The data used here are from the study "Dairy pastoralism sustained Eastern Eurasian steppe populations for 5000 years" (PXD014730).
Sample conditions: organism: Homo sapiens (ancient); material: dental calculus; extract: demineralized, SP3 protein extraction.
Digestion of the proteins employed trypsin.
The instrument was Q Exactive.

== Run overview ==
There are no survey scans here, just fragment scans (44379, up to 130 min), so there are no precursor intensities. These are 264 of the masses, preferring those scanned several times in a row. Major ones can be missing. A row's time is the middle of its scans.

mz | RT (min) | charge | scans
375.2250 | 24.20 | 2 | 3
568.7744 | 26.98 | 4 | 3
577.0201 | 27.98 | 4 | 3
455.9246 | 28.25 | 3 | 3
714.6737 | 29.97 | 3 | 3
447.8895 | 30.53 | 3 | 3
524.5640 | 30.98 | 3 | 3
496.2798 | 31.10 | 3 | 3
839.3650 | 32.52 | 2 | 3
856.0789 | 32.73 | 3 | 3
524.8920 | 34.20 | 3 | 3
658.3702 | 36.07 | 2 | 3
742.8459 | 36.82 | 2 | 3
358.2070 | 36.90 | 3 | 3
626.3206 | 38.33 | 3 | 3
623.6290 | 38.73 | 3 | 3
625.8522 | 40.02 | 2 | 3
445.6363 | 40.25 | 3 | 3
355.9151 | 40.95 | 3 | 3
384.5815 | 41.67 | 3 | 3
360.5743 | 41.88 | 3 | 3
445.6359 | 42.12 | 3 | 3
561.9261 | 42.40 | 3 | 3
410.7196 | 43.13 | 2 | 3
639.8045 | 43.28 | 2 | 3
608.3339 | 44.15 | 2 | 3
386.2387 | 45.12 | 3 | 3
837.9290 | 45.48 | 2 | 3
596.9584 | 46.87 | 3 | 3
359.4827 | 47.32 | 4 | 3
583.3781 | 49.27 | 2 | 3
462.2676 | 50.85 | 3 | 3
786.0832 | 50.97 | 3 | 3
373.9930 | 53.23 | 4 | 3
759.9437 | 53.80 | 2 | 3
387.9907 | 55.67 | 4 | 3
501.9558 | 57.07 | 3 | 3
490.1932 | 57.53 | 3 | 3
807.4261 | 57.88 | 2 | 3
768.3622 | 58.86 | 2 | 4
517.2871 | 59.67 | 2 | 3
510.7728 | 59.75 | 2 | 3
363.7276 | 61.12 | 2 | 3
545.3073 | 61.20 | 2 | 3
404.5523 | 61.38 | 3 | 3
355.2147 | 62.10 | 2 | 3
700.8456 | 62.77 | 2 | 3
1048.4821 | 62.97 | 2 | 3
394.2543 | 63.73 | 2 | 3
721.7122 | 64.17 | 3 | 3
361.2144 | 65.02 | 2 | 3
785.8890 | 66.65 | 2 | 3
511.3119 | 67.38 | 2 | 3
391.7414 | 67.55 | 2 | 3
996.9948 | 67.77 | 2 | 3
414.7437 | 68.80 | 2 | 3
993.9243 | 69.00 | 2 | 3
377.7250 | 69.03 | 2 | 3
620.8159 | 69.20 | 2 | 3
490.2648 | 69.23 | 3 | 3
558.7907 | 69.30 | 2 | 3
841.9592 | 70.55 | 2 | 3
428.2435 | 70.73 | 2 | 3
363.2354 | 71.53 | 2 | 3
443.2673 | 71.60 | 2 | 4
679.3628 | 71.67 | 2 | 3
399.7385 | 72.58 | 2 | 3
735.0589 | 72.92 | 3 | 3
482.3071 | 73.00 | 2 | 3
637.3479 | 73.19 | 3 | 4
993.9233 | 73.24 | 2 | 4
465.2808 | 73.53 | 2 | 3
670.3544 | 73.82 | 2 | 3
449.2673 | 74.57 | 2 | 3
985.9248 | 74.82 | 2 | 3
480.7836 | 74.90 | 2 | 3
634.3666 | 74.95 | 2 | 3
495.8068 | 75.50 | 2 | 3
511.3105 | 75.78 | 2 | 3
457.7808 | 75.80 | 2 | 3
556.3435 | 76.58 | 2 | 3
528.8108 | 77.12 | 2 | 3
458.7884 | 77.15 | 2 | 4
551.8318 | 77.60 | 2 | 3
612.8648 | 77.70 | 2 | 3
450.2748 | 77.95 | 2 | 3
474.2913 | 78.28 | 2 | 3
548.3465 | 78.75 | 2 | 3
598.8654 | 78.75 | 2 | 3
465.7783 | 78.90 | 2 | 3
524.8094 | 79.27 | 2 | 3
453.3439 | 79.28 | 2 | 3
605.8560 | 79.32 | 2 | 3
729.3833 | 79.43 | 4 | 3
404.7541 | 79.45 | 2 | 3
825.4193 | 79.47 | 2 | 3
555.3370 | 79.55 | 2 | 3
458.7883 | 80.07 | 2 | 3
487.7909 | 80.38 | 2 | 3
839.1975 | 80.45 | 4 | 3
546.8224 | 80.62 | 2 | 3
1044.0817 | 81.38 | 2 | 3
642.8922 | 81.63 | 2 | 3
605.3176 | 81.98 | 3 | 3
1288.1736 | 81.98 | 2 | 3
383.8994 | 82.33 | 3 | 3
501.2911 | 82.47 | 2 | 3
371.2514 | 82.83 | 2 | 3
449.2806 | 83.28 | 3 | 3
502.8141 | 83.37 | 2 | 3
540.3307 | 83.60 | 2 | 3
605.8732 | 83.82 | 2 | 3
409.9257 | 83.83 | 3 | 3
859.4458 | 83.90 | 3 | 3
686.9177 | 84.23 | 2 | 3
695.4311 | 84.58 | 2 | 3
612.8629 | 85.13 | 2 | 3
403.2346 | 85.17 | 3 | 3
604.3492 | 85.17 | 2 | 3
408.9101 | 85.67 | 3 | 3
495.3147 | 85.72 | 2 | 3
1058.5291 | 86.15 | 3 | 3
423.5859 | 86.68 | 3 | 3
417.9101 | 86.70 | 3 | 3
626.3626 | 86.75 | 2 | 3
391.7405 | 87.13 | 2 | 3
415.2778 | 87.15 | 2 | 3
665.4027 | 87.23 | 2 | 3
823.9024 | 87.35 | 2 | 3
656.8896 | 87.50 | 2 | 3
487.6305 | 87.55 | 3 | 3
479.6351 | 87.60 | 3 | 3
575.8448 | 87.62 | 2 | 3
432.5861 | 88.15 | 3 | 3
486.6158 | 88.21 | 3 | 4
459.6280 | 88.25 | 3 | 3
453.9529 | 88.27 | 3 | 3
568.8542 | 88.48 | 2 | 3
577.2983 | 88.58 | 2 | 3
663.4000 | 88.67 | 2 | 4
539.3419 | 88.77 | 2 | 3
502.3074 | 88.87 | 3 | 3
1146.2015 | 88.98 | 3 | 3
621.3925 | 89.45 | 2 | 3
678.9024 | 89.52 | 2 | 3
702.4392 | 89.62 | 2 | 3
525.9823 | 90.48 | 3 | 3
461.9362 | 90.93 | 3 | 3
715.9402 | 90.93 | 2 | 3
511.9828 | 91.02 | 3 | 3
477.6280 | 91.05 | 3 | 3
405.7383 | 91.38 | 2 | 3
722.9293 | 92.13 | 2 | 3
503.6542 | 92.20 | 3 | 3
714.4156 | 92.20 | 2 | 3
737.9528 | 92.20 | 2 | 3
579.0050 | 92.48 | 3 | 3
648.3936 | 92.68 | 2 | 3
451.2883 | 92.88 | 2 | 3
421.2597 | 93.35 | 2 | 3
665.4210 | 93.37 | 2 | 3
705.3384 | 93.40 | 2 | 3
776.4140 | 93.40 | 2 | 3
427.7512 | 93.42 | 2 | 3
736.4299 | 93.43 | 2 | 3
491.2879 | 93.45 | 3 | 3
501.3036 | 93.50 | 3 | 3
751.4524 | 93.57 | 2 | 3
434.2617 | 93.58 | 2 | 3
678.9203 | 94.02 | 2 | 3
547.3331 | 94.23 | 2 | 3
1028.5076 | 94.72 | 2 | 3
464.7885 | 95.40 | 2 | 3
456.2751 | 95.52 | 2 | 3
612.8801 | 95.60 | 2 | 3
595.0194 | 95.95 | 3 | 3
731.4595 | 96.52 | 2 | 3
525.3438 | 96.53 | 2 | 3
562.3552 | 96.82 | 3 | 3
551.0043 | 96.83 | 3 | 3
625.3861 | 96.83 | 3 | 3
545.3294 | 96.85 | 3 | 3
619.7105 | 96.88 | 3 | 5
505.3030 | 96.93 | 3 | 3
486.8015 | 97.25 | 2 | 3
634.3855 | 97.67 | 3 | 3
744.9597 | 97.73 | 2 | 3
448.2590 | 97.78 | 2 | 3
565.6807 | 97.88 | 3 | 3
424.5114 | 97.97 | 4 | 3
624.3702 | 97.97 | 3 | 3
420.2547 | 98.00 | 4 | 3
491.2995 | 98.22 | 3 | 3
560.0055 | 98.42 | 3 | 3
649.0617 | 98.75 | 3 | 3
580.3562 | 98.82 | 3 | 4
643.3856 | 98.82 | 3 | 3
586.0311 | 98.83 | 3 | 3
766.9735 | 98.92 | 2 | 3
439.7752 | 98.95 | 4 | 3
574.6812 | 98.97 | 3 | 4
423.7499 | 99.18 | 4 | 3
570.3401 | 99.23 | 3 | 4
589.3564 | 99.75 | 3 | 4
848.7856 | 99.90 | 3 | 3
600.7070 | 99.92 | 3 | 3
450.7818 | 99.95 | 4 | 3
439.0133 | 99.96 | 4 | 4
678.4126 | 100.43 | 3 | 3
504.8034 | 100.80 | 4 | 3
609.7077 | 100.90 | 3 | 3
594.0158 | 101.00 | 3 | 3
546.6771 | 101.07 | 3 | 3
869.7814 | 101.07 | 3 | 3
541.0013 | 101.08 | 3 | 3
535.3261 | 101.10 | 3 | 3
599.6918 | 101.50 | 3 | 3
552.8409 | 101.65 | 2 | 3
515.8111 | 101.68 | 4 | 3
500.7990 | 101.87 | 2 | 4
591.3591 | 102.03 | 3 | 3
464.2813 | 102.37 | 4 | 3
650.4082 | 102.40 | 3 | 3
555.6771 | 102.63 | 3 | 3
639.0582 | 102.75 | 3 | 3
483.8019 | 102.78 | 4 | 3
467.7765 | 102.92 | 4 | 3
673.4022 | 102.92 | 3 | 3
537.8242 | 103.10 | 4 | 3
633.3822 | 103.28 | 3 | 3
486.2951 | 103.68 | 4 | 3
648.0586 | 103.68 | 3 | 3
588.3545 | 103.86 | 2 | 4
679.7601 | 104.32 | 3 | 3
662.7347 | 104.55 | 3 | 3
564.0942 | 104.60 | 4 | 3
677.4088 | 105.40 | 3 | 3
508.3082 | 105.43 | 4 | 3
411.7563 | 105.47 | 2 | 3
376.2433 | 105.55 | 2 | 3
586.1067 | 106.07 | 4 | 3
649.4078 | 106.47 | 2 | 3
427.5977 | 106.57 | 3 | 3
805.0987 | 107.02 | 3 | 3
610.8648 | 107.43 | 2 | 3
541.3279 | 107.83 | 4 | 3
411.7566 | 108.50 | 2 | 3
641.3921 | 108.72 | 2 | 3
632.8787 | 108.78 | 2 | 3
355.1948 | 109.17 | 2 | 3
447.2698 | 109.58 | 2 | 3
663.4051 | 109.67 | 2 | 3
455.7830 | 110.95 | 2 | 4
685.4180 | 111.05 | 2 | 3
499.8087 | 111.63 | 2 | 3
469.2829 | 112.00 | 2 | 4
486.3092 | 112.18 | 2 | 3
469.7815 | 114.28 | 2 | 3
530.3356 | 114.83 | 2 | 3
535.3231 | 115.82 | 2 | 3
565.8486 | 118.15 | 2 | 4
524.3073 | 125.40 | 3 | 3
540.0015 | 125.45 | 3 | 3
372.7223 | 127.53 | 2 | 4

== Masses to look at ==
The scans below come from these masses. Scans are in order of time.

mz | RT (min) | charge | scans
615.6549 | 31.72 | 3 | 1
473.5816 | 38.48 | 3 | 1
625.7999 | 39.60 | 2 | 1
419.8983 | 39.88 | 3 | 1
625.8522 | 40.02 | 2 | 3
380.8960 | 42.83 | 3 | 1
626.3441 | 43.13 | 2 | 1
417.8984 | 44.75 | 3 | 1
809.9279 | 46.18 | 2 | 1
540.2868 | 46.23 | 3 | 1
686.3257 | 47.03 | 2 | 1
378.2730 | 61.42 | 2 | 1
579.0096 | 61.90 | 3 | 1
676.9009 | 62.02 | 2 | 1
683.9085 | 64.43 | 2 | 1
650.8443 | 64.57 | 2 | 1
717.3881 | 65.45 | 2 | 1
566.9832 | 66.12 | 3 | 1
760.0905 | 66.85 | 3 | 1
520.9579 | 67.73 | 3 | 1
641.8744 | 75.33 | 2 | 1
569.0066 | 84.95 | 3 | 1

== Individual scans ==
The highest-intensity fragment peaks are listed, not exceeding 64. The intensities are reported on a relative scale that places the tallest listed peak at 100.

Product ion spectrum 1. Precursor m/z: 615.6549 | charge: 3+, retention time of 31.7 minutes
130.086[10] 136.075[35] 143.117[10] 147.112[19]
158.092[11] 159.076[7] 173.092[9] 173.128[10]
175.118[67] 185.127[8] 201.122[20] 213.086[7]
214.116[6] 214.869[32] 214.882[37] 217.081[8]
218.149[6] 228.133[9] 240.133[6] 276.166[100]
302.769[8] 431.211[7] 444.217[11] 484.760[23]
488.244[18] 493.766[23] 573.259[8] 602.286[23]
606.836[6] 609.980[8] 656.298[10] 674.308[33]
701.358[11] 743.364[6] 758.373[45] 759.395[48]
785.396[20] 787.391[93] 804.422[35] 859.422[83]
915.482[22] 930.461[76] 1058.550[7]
Putative peptide: TRADETLKATGVNPDTR (0.99)
Assigned peaks: 158.09 [y1-NH3], 159.08 [internal TG], 173.09 [internal AT], 175.12 [y1], 213.09 [internal PD], 214.12 [internal VN], 217.08 [internal DT], 276.17 [y2], 444.22 [b4], 484.76 [b9-H2O++], 488.24 [y4], 493.77 [b9++], 573.26 [b5], 602.29 [y5], 609.98 [precursor-NH3+++], 656.30 [b6-H2O], 674.31 [b6], 701.36 [y6], 758.37 [y7], 759.40 [a7], 785.40 [b15++], 787.39 [b7], 859.42 [y8], 915.48 [b8], 930.46 [y9], 1058.55 [y10]

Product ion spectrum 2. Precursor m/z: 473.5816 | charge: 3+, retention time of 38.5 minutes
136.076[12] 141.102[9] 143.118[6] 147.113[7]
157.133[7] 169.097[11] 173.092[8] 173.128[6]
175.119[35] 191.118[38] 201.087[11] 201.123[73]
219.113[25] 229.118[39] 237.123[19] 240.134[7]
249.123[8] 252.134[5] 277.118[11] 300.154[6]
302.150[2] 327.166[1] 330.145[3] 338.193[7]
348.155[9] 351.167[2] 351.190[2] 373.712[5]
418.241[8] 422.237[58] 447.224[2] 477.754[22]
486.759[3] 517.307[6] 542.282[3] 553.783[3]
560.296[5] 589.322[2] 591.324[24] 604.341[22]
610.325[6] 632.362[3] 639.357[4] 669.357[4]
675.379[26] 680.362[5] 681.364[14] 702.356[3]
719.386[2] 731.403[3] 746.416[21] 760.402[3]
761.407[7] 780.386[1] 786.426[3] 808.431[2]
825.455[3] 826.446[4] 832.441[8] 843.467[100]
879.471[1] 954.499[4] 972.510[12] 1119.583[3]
Putative peptide: VEAFEPAASVKDR (0.99)
Assigned peaks: 141.10 [internal PA-CO], 169.10 [internal PA], 173.09 [internal EA-CO], 175.12 [y1], 191.12 [internal AF-CO], 201.09 [internal EA], 201.12 [a2], 219.11 [internal AF], 229.12 [b2], 240.13 [internal PAA], 249.12 [internal FE-CO], 277.12 [internal FE], 300.15 [b3], 327.17 [internal PAAS], 330.15 [internal EAF-H2O], 338.19 [y6++], 348.16 [internal EAF], 373.71 [y7++], 418.24 [y3], 422.24 [y8++], 447.22 [b4], 477.75 [y9-H2O++], 486.76 [y9++], 517.31 [y4], 560.30 [y10++], 604.34 [y5], 675.38 [y6], 746.42 [y7], 825.46 [y8-H2O], 826.45 [y8-NH3], 843.47 [y8], 954.50 [y9-H2O], 972.51 [y9], 1119.58 [y10]

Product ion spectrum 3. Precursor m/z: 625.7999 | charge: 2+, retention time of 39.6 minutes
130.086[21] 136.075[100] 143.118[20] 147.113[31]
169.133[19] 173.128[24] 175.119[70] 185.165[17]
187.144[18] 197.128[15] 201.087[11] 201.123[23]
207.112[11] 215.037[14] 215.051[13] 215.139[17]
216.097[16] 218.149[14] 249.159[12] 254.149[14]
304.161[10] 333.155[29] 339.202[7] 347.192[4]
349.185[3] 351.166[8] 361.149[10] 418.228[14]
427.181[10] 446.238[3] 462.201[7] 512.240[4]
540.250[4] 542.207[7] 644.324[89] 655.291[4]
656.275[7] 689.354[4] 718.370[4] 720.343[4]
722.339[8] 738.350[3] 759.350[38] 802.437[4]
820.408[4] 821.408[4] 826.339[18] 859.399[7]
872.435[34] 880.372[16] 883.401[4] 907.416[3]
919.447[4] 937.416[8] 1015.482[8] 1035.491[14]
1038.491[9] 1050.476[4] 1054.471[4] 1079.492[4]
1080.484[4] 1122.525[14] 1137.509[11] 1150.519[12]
Putative peptide: GGTYLDPEAEAK (0.99)
Assigned peaks: 130.09 [y1-NH3], 136.08 [imm Y], 147.11 [y1], 201.09 [internal EA], 201.12 [y2-NH3], 216.10 [b3], 218.15 [y2], 347.19 [y3], 361.15 [b4-H2O], 418.23 [y4], 427.18 [internal PEAE], 644.32 [y6], 759.35 [y7], 872.44 [y8], 1035.49 [y9]

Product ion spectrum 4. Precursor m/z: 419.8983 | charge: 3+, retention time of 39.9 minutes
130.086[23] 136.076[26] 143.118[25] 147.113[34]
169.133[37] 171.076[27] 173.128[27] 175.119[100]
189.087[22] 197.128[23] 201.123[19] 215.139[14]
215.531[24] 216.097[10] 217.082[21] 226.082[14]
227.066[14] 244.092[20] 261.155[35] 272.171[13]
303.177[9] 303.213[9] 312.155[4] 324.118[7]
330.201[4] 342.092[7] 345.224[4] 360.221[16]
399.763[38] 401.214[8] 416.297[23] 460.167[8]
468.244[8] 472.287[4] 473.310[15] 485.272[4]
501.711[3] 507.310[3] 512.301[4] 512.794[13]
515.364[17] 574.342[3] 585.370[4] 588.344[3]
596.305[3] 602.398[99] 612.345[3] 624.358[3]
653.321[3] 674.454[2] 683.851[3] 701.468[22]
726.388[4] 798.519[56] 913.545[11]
Putative peptide: TDQDPVSVLKR (0.99)
Assigned peaks: 169.13 [internal PV-CO], 175.12 [y1], 189.09 [a2], 197.13 [internal PV], 216.10 [internal DQ-CO], 217.08 [b2], 244.09 [internal DQ], 303.21 [y2], 312.16 [internal DPV], 399.76 [y7++], 416.30 [y3], 460.17 [b4], 512.30 [y9-H2O++], 512.79 [y9-NH3++], 515.36 [y4], 585.37 [y5-NH3], 602.40 [y5], 701.47 [y6], 798.52 [y7], 913.55 [y8]

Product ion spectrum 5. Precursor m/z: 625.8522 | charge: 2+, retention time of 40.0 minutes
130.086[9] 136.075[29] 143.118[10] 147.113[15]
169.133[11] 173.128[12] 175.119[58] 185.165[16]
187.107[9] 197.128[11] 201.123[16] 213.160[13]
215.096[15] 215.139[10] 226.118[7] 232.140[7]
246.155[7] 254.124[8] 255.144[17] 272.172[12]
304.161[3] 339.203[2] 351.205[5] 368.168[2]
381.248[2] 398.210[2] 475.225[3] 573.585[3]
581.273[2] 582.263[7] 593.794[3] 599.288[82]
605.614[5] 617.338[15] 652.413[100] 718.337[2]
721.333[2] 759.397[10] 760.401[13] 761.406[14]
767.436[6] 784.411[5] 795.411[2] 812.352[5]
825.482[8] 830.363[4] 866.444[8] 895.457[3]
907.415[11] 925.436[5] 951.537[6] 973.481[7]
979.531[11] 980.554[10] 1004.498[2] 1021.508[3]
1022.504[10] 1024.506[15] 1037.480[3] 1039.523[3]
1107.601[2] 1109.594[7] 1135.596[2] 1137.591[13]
Putative peptide: NRNVN(+0.98)PVALPR (0.99)
Assigned peaks: 169.13 [internal PV-CO], 175.12 [y1], 197.13 [internal PV], 254.12 [b2-NH3], 255.14 [y2-NH3], 272.17 [y2], 368.17 [b3-NH3], 381.25 [internal PVAL], 398.21 [b7++], 581.27 [b5-H2O], 582.26 [b5-NH3], 599.29 [b5], 617.34 [precursor-NH3++], 652.41 [y6], 767.44 [y7], 795.41 [b7], 866.44 [b8], 951.54 [a9], 979.53 [b9], 980.55 [y9]

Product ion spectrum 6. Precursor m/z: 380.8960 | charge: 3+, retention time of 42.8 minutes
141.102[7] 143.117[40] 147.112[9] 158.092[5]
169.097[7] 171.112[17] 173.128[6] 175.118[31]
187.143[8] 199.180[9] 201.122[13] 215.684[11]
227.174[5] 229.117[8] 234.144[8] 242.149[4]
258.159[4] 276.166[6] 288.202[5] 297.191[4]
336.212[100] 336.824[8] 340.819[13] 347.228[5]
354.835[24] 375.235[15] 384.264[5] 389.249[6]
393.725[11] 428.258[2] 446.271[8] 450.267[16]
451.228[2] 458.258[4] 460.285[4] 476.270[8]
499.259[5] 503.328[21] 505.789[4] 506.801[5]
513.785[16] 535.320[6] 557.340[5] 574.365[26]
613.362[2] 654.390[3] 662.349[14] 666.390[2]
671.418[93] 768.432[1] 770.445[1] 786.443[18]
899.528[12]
Putative peptide: AGIIDPAKVTR (0.99)
Assigned peaks: 141.10 [internal PA-CO], 143.12 [internal GI-CO], 158.09 [y1-NH3], 169.10 [internal PA], 171.11 [internal GI], 173.13 [internal VT-CO], 175.12 [y1], 199.18 [internal II-CO], 201.12 [internal VT], 227.17 [internal II], 229.12 [internal ID], 242.15 [b3], 276.17 [y2], 297.19 [internal PAK], 336.21 [y6++], 375.24 [y3], 393.73 [y7++], 450.27 [y8++], 503.33 [y4], 535.32 [y10++], 557.34 [y5-NH3], 574.37 [y5], 654.39 [y6-NH3], 671.42 [y6], 768.43 [y7-H2O], 786.44 [y7], 899.53 [y8]

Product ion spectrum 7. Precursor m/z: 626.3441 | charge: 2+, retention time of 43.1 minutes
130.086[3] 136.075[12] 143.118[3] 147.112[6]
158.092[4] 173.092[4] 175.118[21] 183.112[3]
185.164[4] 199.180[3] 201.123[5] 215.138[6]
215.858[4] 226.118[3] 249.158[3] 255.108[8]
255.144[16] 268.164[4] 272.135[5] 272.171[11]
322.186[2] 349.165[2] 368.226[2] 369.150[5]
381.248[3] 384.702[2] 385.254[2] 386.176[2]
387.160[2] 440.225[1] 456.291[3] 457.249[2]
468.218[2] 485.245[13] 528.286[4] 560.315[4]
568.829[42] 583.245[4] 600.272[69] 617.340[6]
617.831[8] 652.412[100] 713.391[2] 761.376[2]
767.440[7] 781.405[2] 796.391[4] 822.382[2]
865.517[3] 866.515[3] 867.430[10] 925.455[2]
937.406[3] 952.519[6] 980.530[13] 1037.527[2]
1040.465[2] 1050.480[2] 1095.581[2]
Compared with scan 5, the neutral mass is about 0.98 Da heavier. The peaks in common include that scan's y1, y2, y6 and y7. Shifted by that mass: scan 5's b5 to 600.27, b7 to 796.39, b8 to 867.43.
Putative peptide: N(+0.98)RNVN(+0.98)PVALPR (0.99)
Assigned peaks: 158.09 [y1-NH3], 175.12 [y1], 255.11 [b2-NH3], 255.14 [y2-NH3], 268.16 [internal PVA], 272.14 [b2], 272.17 [y2], 349.17 [b6++], 368.23 [y3-NH3], 369.15 [b3-NH3], 381.25 [internal PVAL], 385.25 [y3], 386.18 [b3], 456.29 [y4], 457.25 [a4], 468.22 [b4-NH3], 485.25 [b4], 560.32 [y10-NH3++], 568.83 [y10++], 583.25 [b5-NH3], 600.27 [b5], 617.34 [precursor-H2O++], 617.83 [precursor-NH3++], 652.41 [y6], 767.44 [y7], 796.39 [b7], 866.52 [y8], 867.43 [b8]

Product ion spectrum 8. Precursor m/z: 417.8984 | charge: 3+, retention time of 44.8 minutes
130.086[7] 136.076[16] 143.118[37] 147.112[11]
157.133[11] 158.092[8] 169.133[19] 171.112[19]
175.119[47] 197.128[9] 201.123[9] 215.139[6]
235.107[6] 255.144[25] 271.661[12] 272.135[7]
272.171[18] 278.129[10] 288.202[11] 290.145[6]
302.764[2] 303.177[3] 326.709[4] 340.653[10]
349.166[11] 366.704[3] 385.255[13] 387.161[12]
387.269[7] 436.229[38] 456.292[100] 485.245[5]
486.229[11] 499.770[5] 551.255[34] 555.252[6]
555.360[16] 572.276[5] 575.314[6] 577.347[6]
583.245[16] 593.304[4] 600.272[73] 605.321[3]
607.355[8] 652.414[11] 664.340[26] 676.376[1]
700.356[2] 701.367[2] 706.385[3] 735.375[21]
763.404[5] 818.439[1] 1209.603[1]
The same neutral mass as scan 7, in a different charge state, but 2 min later. A modification may sit on another residue here, which would move the fragments between the two sites. Shared peaks include scan 7's b2, b5, b6++, y1, y2, y3, y4 and y6.
Putative peptide: N(+0.98)RN(+0.98)VNPVALPR (0.95)
Assigned peaks: 143.12 [internal VA-CO], 158.09 [y1-NH3], 169.13 [internal PV-CO], 171.11 [internal VA], 175.12 [y1], 197.13 [internal PV], 235.11 [b4-NH3++], 255.14 [y2-NH3], 272.14 [b2], 272.17 [y2], 326.71 [y6++], 340.65 [b6-NH3++], 349.17 [b6++], 385.26 [y3], 387.16 [b3], 456.29 [y4], 485.25 [internal RN(+0.98)VN], 486.23 [b4], 555.36 [y5], 572.28 [a5], 583.25 [b5-NH3], 600.27 [b5], 652.41 [y6]

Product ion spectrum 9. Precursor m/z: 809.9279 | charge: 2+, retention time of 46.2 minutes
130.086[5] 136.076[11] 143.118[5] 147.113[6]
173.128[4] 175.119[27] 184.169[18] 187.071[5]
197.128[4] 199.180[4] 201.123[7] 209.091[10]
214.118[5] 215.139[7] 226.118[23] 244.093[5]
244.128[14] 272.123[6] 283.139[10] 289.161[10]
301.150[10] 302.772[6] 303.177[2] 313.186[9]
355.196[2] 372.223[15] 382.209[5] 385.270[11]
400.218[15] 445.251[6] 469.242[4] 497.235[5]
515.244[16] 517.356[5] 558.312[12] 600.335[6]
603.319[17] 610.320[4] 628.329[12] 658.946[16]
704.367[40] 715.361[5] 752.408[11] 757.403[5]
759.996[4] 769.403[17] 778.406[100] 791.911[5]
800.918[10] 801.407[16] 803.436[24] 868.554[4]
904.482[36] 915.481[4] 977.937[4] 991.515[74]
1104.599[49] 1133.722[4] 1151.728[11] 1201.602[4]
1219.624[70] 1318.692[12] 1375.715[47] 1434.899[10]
Putative peptide: DKGVDLSTVTGTGVGGR (0.99)
Assigned peaks: 173.13 [internal LS-CO], 175.12 [y1], 201.12 [internal LS], 214.12 [internal GVG], 226.12 [b2-H2O], 244.13 [b2], 272.12 [internal GVD], 283.14 [b3-H2O], 289.16 [y3], 301.15 [b3], 372.22 [a4], 382.21 [b4-H2O], 400.22 [b4], 445.25 [y5], 497.24 [b5-H2O], 515.24 [b5], 600.34 [a6], 603.32 [y7], 610.32 [y13++], 628.33 [b6], 704.37 [y8], 715.36 [b7], 752.41 [y16++], 800.92 [precursor-H2O++], 801.41 [precursor-NH3++], 803.44 [y9], 904.48 [y10], 915.48 [b9], 991.52 [y11], 1104.60 [y12], 1219.62 [y13], 1318.69 [y14], 1375.72 [y15]

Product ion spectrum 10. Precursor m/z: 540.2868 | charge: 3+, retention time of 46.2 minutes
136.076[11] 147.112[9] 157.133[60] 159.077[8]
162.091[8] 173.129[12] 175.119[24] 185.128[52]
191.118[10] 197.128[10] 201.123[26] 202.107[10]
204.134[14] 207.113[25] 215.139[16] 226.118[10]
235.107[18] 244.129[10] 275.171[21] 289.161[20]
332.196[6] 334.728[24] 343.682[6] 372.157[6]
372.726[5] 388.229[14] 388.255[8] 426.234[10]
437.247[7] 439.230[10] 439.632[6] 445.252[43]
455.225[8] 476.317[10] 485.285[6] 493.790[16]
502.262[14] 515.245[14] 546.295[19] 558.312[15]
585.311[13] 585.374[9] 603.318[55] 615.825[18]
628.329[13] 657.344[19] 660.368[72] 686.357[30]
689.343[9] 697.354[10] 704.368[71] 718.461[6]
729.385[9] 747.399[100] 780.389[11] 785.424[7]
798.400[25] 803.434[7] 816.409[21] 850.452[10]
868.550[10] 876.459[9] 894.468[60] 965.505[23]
Same neutral mass as scan 9, in a different charge state and at about the same time. Shared peaks include scan 9's b5, b6, y1, y3, y5, y7, y8 and y9.
Putative peptide: DKGVDLSTVTGTGVGGR (0.99)
Assigned peaks: 175.12 [y1], 226.12 [b2-H2O], 244.13 [b2], 289.16 [y3], 343.68 [y8-H2O++], 388.23 [y4], 445.25 [y5], 515.25 [b5], 546.30 [y6], 585.31 [y7-H2O], 603.32 [y7], 628.33 [b6], 686.36 [y8-H2O], 697.35 [b7-H2O], 704.37 [y8], 785.42 [y9-H2O], 798.40 [b8-H2O], 803.43 [y9], 816.41 [b8]

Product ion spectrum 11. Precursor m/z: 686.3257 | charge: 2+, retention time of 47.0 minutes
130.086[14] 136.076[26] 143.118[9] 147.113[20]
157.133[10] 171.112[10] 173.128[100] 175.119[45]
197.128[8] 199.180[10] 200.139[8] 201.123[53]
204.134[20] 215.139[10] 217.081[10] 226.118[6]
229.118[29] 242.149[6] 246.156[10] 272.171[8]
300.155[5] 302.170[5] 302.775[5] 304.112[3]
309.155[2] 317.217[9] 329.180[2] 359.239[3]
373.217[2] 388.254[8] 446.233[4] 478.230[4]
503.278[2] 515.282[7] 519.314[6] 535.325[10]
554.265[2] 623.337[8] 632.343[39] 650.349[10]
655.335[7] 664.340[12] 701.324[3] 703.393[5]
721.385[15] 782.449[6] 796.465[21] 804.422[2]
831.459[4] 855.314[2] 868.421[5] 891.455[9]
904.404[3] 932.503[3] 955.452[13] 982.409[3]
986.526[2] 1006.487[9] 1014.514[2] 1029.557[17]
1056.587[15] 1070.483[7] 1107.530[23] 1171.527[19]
Putative peptide: TVTDSM(+15.99)ADFALGK (0.99)
Assigned peaks: 130.09 [y1-NH3], 143.12 [internal LG-CO], 147.11 [y1], 171.11 [internal LG], 173.13 [a2], 201.12 [b2], 204.13 [y2], 217.08 [internal TD], 242.15 [internal ALG], 302.17 [b3], 304.11 [internal TDS], 317.22 [y3], 388.25 [y4], 446.23 [y9-CH4SO++], 478.23 [y9++], 535.33 [y5], 632.34 [y6-H2O], 650.35 [y6], 721.39 [y7], 804.42 [y8-CH4SO], 868.42 [y8], 891.46 [y9-CH4SO], 955.45 [y9], 1006.49 [y10-CH4SO], 1070.48 [y10], 1107.53 [y11-CH4SO], 1171.53 [y11]

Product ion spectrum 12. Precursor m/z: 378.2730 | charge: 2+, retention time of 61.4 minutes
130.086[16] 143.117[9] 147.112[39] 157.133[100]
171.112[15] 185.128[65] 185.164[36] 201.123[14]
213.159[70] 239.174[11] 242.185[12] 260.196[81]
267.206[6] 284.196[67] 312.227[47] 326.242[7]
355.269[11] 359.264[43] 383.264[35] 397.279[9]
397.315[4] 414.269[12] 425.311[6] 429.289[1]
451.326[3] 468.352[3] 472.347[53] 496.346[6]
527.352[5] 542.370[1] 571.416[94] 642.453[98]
Putative peptide: LAVLVLK (0.99)
Assigned peaks: 130.09 [y1-NH3], 143.12 [internal AV-CO], 147.11 [y1], 157.13 [a2], 171.11 [internal AV], 185.13 [b2], 185.16 [internal VL-CO], 213.16 [internal VL], 242.19 [y2-H2O], 260.20 [y2], 284.20 [b3], 312.23 [internal VLV], 326.24 [internal LVL], 359.26 [y3], 383.26 [internal AVLV], 397.28 [b4], 425.31 [internal VLVL], 468.35 [a5], 472.35 [y4], 496.35 [b5], 571.42 [y5], 642.45 [y6]

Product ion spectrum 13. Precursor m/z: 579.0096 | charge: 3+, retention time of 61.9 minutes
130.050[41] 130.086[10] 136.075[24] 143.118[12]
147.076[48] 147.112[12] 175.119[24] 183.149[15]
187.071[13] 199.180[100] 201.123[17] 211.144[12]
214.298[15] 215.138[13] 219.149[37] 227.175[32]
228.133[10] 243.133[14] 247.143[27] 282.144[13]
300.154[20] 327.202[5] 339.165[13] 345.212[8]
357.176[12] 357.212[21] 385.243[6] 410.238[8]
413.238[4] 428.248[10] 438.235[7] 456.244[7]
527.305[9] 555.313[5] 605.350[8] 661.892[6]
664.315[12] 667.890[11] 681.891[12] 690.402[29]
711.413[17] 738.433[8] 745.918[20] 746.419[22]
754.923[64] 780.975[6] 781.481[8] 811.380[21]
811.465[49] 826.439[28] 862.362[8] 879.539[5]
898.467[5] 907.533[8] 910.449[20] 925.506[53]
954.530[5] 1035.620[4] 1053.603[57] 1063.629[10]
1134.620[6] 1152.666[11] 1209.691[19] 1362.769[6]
Putative peptide: ILEGLGVKVDRPTPLQ (0.99)
Assigned peaks: 130.05 [y1-NH3], 147.08 [y1], 183.15 [internal PL-CO], 187.07 [internal EG], 199.18 [a2], 211.14 [internal PL], 227.18 [b2], 228.13 [internal GLG], 243.13 [y2-NH3], 282.14 [internal LEG-H2O], 300.15 [internal LEG], 327.20 [internal GLGV], 357.18 [internal EGLG], 357.21 [y3], 385.24 [a4], 413.24 [b4], 527.31 [y9++], 555.31 [y5], 605.35 [y11++], 661.89 [y12++], 681.89 [y13-NH3++], 690.40 [y13++], 711.41 [y6], 738.43 [b14++], 745.92 [y14-H2O++], 746.42 [y14-H2O++ isotope], 754.92 [y14++], 811.47 [y15++], 826.44 [y7], 925.51 [y8], 1053.60 [y9], 1152.67 [y10], 1209.69 [y11], 1362.77 [y13-NH3]

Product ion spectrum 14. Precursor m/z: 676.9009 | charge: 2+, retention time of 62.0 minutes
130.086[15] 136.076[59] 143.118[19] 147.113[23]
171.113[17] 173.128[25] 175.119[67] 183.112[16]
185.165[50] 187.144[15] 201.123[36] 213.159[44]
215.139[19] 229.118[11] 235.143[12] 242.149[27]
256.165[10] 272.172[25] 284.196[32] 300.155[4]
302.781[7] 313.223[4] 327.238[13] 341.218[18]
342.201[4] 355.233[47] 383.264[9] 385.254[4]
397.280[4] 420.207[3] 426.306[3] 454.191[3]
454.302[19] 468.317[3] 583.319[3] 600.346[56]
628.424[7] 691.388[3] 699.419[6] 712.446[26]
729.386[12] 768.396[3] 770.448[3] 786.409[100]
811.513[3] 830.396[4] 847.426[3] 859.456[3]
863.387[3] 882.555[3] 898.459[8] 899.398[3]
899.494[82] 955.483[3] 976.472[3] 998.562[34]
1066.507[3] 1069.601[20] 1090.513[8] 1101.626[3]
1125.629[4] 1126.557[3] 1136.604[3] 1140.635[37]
Putative peptide: VIAAVLAEPASVGR (0.90)
Assigned peaks: 143.12 [internal AV-CO], 171.11 [internal AV], 175.12 [y1], 185.17 [a2], 213.16 [b2], 242.15 [internal AAV], 256.17 [internal IAA], 284.20 [b3], 327.24 [a4], 355.23 [b4], 426.31 [a5], 454.30 [b5], 768.40 [y8-H2O], 786.41 [y8], 899.49 [y9], 998.56 [y10], 1069.60 [y11], 1140.64 [y12]

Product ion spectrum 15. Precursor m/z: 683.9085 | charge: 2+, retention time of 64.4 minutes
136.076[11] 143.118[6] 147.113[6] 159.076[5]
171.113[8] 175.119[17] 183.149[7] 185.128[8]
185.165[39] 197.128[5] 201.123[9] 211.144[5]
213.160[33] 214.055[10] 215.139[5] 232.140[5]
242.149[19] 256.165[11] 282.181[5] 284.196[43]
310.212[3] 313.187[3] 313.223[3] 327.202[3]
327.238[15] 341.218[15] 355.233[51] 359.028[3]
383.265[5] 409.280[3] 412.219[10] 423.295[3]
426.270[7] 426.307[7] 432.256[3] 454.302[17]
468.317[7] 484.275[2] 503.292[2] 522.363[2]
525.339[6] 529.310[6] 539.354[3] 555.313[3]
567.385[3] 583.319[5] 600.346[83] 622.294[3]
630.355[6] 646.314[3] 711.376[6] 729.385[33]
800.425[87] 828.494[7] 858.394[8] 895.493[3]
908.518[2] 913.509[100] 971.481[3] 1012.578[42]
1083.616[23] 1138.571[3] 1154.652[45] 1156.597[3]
Putative peptide: no reliable match

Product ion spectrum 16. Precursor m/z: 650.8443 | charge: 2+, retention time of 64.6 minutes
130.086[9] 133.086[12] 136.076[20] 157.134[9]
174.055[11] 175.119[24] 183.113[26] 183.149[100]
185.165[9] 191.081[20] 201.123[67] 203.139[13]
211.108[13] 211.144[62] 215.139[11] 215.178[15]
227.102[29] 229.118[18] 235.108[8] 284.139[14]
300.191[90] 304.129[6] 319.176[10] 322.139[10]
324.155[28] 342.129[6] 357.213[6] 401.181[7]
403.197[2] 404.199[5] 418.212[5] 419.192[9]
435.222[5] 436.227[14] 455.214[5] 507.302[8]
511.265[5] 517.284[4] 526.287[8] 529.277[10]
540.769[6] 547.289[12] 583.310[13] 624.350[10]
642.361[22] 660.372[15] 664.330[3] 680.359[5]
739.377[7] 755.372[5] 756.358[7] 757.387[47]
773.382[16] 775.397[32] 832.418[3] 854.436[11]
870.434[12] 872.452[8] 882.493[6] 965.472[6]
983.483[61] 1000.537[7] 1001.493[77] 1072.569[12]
Putative peptide: EVW(+3.99)KIDPEPIA (0.90)
Assigned peaks: 183.15 [internal PI-CO], 201.12 [a2], 203.14 [y2], 211.11 [b2-H2O], 211.14 [internal PI], 227.10 [internal PE], 229.12 [b2], 300.19 [y3], 319.18 [internal W(+3.99)K], 324.16 [internal PEP], 342.13 [internal DPE], 357.21 [internal KID], 401.18 [b3-H2O], 419.19 [b3], 455.21 [internal IDPE], 526.29 [y5], 529.28 [b4-H2O], 540.77 [b9-H2O++], 547.29 [b4], 642.36 [b5-H2O], 660.37 [b5], 757.39 [b6-H2O], 775.40 [b6], 854.44 [b7-H2O], 872.45 [b7], 882.49 [y8], 983.48 [b8-H2O], 1001.49 [b8], 1072.57 [y9]

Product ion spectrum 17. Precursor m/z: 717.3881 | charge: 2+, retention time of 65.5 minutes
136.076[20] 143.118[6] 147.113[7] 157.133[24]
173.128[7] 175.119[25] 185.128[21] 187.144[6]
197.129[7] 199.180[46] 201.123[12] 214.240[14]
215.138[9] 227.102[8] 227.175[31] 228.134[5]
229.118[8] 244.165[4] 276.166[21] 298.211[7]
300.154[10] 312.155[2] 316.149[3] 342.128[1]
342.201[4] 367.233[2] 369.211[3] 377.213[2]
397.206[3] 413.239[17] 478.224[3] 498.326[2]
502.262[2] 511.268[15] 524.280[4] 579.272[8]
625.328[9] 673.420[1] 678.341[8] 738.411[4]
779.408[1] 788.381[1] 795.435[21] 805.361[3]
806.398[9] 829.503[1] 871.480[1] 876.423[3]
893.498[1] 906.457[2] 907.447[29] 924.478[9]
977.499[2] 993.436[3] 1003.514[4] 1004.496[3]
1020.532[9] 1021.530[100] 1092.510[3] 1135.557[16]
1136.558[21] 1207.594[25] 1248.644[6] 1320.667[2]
Putative peptide: ILADPEGLTFTTR (0.99)
Assigned peaks: 157.13 [internal LA-CO], 175.12 [y1], 185.13 [internal LA], 187.14 [internal LT-CO], 197.13 [internal LT-H2O], 199.18 [a2], 215.14 [internal LT], 227.10 [internal PE], 227.18 [b2], 276.17 [y2], 298.21 [b3], 300.15 [internal LAD], 342.13 [internal DPE], 377.21 [y3], 397.21 [internal LADP], 413.24 [b4], 502.26 [y9-H2O++], 511.27 [y9++], 524.28 [y4], 625.33 [y5], 678.34 [b7-H2O], 738.41 [y6], 795.44 [y7], 907.45 [y8-NH3], 924.48 [y8], 1003.51 [y9-H2O], 1004.50 [y9-NH3], 1021.53 [y9], 1136.56 [y10], 1207.59 [y11], 1320.67 [y12]

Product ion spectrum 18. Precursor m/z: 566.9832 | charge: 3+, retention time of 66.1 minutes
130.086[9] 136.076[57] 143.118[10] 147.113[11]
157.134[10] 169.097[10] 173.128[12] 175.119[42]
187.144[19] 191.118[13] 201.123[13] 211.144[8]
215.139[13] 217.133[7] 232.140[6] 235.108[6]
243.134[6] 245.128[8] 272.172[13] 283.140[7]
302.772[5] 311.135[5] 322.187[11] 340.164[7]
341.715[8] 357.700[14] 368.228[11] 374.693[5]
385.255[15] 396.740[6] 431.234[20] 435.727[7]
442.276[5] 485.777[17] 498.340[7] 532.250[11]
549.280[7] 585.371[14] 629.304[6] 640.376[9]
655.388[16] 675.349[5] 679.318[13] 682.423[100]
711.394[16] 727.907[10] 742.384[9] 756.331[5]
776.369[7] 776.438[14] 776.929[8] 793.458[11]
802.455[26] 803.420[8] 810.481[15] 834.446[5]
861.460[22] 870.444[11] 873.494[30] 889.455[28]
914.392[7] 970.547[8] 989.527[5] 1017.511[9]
Putative peptide: unidentified

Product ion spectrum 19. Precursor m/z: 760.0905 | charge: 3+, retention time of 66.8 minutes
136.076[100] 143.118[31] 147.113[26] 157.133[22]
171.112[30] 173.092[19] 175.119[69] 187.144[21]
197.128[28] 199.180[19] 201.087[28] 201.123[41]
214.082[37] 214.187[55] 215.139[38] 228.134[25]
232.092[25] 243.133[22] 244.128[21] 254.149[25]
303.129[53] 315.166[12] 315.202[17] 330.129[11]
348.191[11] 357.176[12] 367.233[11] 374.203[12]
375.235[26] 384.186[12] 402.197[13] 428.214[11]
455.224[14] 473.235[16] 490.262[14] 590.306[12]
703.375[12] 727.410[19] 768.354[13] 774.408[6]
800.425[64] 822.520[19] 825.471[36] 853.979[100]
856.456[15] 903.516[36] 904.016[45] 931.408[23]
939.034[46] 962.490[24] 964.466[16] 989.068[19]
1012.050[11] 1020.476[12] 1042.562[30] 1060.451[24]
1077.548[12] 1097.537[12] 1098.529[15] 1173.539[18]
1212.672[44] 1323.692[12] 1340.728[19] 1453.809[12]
Putative peptide: SSGAVAVGPVLQGLNKPVNDLSR (0.99)
Assigned peaks: 143.12 [internal AV-CO], 171.11 [internal AV], 175.12 [y1], 197.13 [internal PV], 201.12 [internal LS], 214.08 [b3-H2O], 228.13 [internal LN], 232.09 [b3], 254.15 [internal VGP], 303.13 [b4], 315.17 [internal SGAV], 367.23 [internal GPVL], 374.20 [a5], 375.24 [y3], 384.19 [b5-H2O], 402.20 [b5], 455.22 [b6-H2O], 473.24 [b6], 490.26 [y4], 703.38 [y6], 727.41 [y13++], 800.43 [y7], 825.47 [y15++], 853.98 [y16++], 903.52 [y17++], 904.02 [y17++ isotope], 939.03 [y18++], 1042.56 [y9], 1212.67 [y11], 1323.69 [y12-NH3], 1340.73 [y12], 1453.81 [y13]

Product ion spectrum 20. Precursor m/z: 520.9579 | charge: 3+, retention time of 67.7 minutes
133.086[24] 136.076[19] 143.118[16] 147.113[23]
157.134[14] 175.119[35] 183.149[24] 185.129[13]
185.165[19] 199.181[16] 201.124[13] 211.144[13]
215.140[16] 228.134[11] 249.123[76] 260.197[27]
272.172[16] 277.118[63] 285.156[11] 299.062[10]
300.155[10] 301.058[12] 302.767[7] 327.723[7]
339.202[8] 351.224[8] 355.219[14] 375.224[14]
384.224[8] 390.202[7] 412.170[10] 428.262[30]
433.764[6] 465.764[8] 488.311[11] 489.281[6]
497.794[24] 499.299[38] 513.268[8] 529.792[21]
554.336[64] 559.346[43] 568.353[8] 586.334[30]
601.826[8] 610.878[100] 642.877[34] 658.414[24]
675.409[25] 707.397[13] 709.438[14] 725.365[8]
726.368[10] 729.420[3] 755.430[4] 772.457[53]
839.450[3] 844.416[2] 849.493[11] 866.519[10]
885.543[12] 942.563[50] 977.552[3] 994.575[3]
Putative peptide: FEILQM(+15.99)ELLRPR (0.99)
Assigned peaks: 175.12 [y1], 249.12 [a2], 272.17 [y2], 277.12 [b2], 327.72 [y5++], 390.20 [b3], 433.76 [y7-CH4SO++], 465.76 [y7++], 497.79 [y8-CH4SO++], 529.79 [y8++], 554.34 [y9-CH4SO++], 586.33 [y9++], 610.88 [y10-CH4SO++], 642.88 [y10++], 707.40 [y11++], 866.52 [y7-CH4SO], 994.58 [y8-CH4SO]

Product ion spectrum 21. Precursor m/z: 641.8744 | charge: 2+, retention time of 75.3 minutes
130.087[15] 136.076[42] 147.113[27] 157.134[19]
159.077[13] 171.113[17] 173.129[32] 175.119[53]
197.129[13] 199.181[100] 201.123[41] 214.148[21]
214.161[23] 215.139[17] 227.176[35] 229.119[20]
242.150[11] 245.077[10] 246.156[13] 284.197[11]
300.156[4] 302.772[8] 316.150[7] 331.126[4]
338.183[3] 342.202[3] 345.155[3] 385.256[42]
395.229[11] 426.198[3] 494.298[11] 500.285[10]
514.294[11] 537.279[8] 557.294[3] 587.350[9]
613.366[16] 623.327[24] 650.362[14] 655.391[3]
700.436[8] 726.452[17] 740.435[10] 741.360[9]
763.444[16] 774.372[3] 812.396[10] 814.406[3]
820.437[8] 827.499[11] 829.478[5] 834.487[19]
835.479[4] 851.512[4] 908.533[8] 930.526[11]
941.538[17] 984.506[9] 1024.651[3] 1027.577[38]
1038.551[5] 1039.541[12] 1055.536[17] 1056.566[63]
Putative peptide: LIDNTLIDLRP (0.99)
Assigned peaks: 199.18 [a2], 227.18 [b2], 331.13 [internal DNT], 342.20 [b3], 385.26 [y3], 500.29 [y4], 557.29 [b5], 613.37 [y5], 726.45 [y6], 827.50 [y7], 941.54 [y8], 1038.55 [y9-H2O], 1039.54 [y9-NH3], 1056.57 [y9]

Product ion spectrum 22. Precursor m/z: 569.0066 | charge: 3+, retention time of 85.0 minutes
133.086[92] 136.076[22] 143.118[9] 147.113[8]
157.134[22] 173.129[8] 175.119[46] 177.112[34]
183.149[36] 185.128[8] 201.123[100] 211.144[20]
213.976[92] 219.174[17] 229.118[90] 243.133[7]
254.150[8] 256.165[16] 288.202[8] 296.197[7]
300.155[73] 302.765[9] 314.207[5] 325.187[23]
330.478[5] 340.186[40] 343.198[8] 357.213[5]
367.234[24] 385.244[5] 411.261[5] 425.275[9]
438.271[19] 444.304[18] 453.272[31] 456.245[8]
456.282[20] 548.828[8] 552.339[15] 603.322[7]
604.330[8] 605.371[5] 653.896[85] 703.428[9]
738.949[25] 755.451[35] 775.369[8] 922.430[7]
Putative peptide: DLAVPLEIVPVDIRR (0.99)
Assigned peaks: 157.13 [internal LA-CO], 175.12 [y1], 183.15 [internal PL-CO], 185.13 [internal LA], 201.12 [a2], 211.14 [internal PL], 229.12 [b2], 243.13 [internal LE], 296.20 [internal VPV], 300.16 [b3], 340.19 [internal PLE], 444.30 [y3], 453.27 [internal PLEI], 548.83 [y9++], 552.34 [internal PLEIV], 605.37 [y10++], 653.90 [y11++], 703.43 [y12++], 738.95 [y13++], 755.45 [y6]

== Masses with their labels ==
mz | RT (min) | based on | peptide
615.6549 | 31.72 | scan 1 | TRADETLKATGVNPDTR
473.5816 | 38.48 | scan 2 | VEAFEPAASVKDR
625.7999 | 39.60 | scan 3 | GGTYLDPEAEAK
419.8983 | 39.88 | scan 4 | TDQDPVSVLKR
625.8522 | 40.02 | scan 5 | NRNVN(+0.98)PVALPR
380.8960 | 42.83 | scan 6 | AGIIDPAKVTR
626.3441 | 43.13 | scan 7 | N(+0.98)RNVN(+0.98)PVALPR
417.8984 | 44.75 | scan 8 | N(+0.98)RN(+0.98)VNPVALPR
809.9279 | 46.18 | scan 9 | DKGVDLSTVTGTGVGGR
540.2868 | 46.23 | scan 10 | DKGVDLSTVTGTGVGGR
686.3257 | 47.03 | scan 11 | TVTDSM(+15.99)ADFALGK
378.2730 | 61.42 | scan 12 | LAVLVLK
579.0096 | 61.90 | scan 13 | ILEGLGVKVDRPTPLQ
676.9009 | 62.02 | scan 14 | VIAAVLAEPASVGR
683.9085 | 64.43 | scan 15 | not assigned
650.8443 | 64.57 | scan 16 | EVW(+3.99)KIDPEPIA
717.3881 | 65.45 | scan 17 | ILADPEGLTFTTR
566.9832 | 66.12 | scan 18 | not assigned
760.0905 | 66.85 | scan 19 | SSGAVAVGPVLQGLNKPVNDLSR
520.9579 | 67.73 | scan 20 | FEILQM(+15.99)ELLRPR
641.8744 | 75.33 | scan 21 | LIDNTLIDLRP
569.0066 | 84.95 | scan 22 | DLAVPLEIVPVDIRR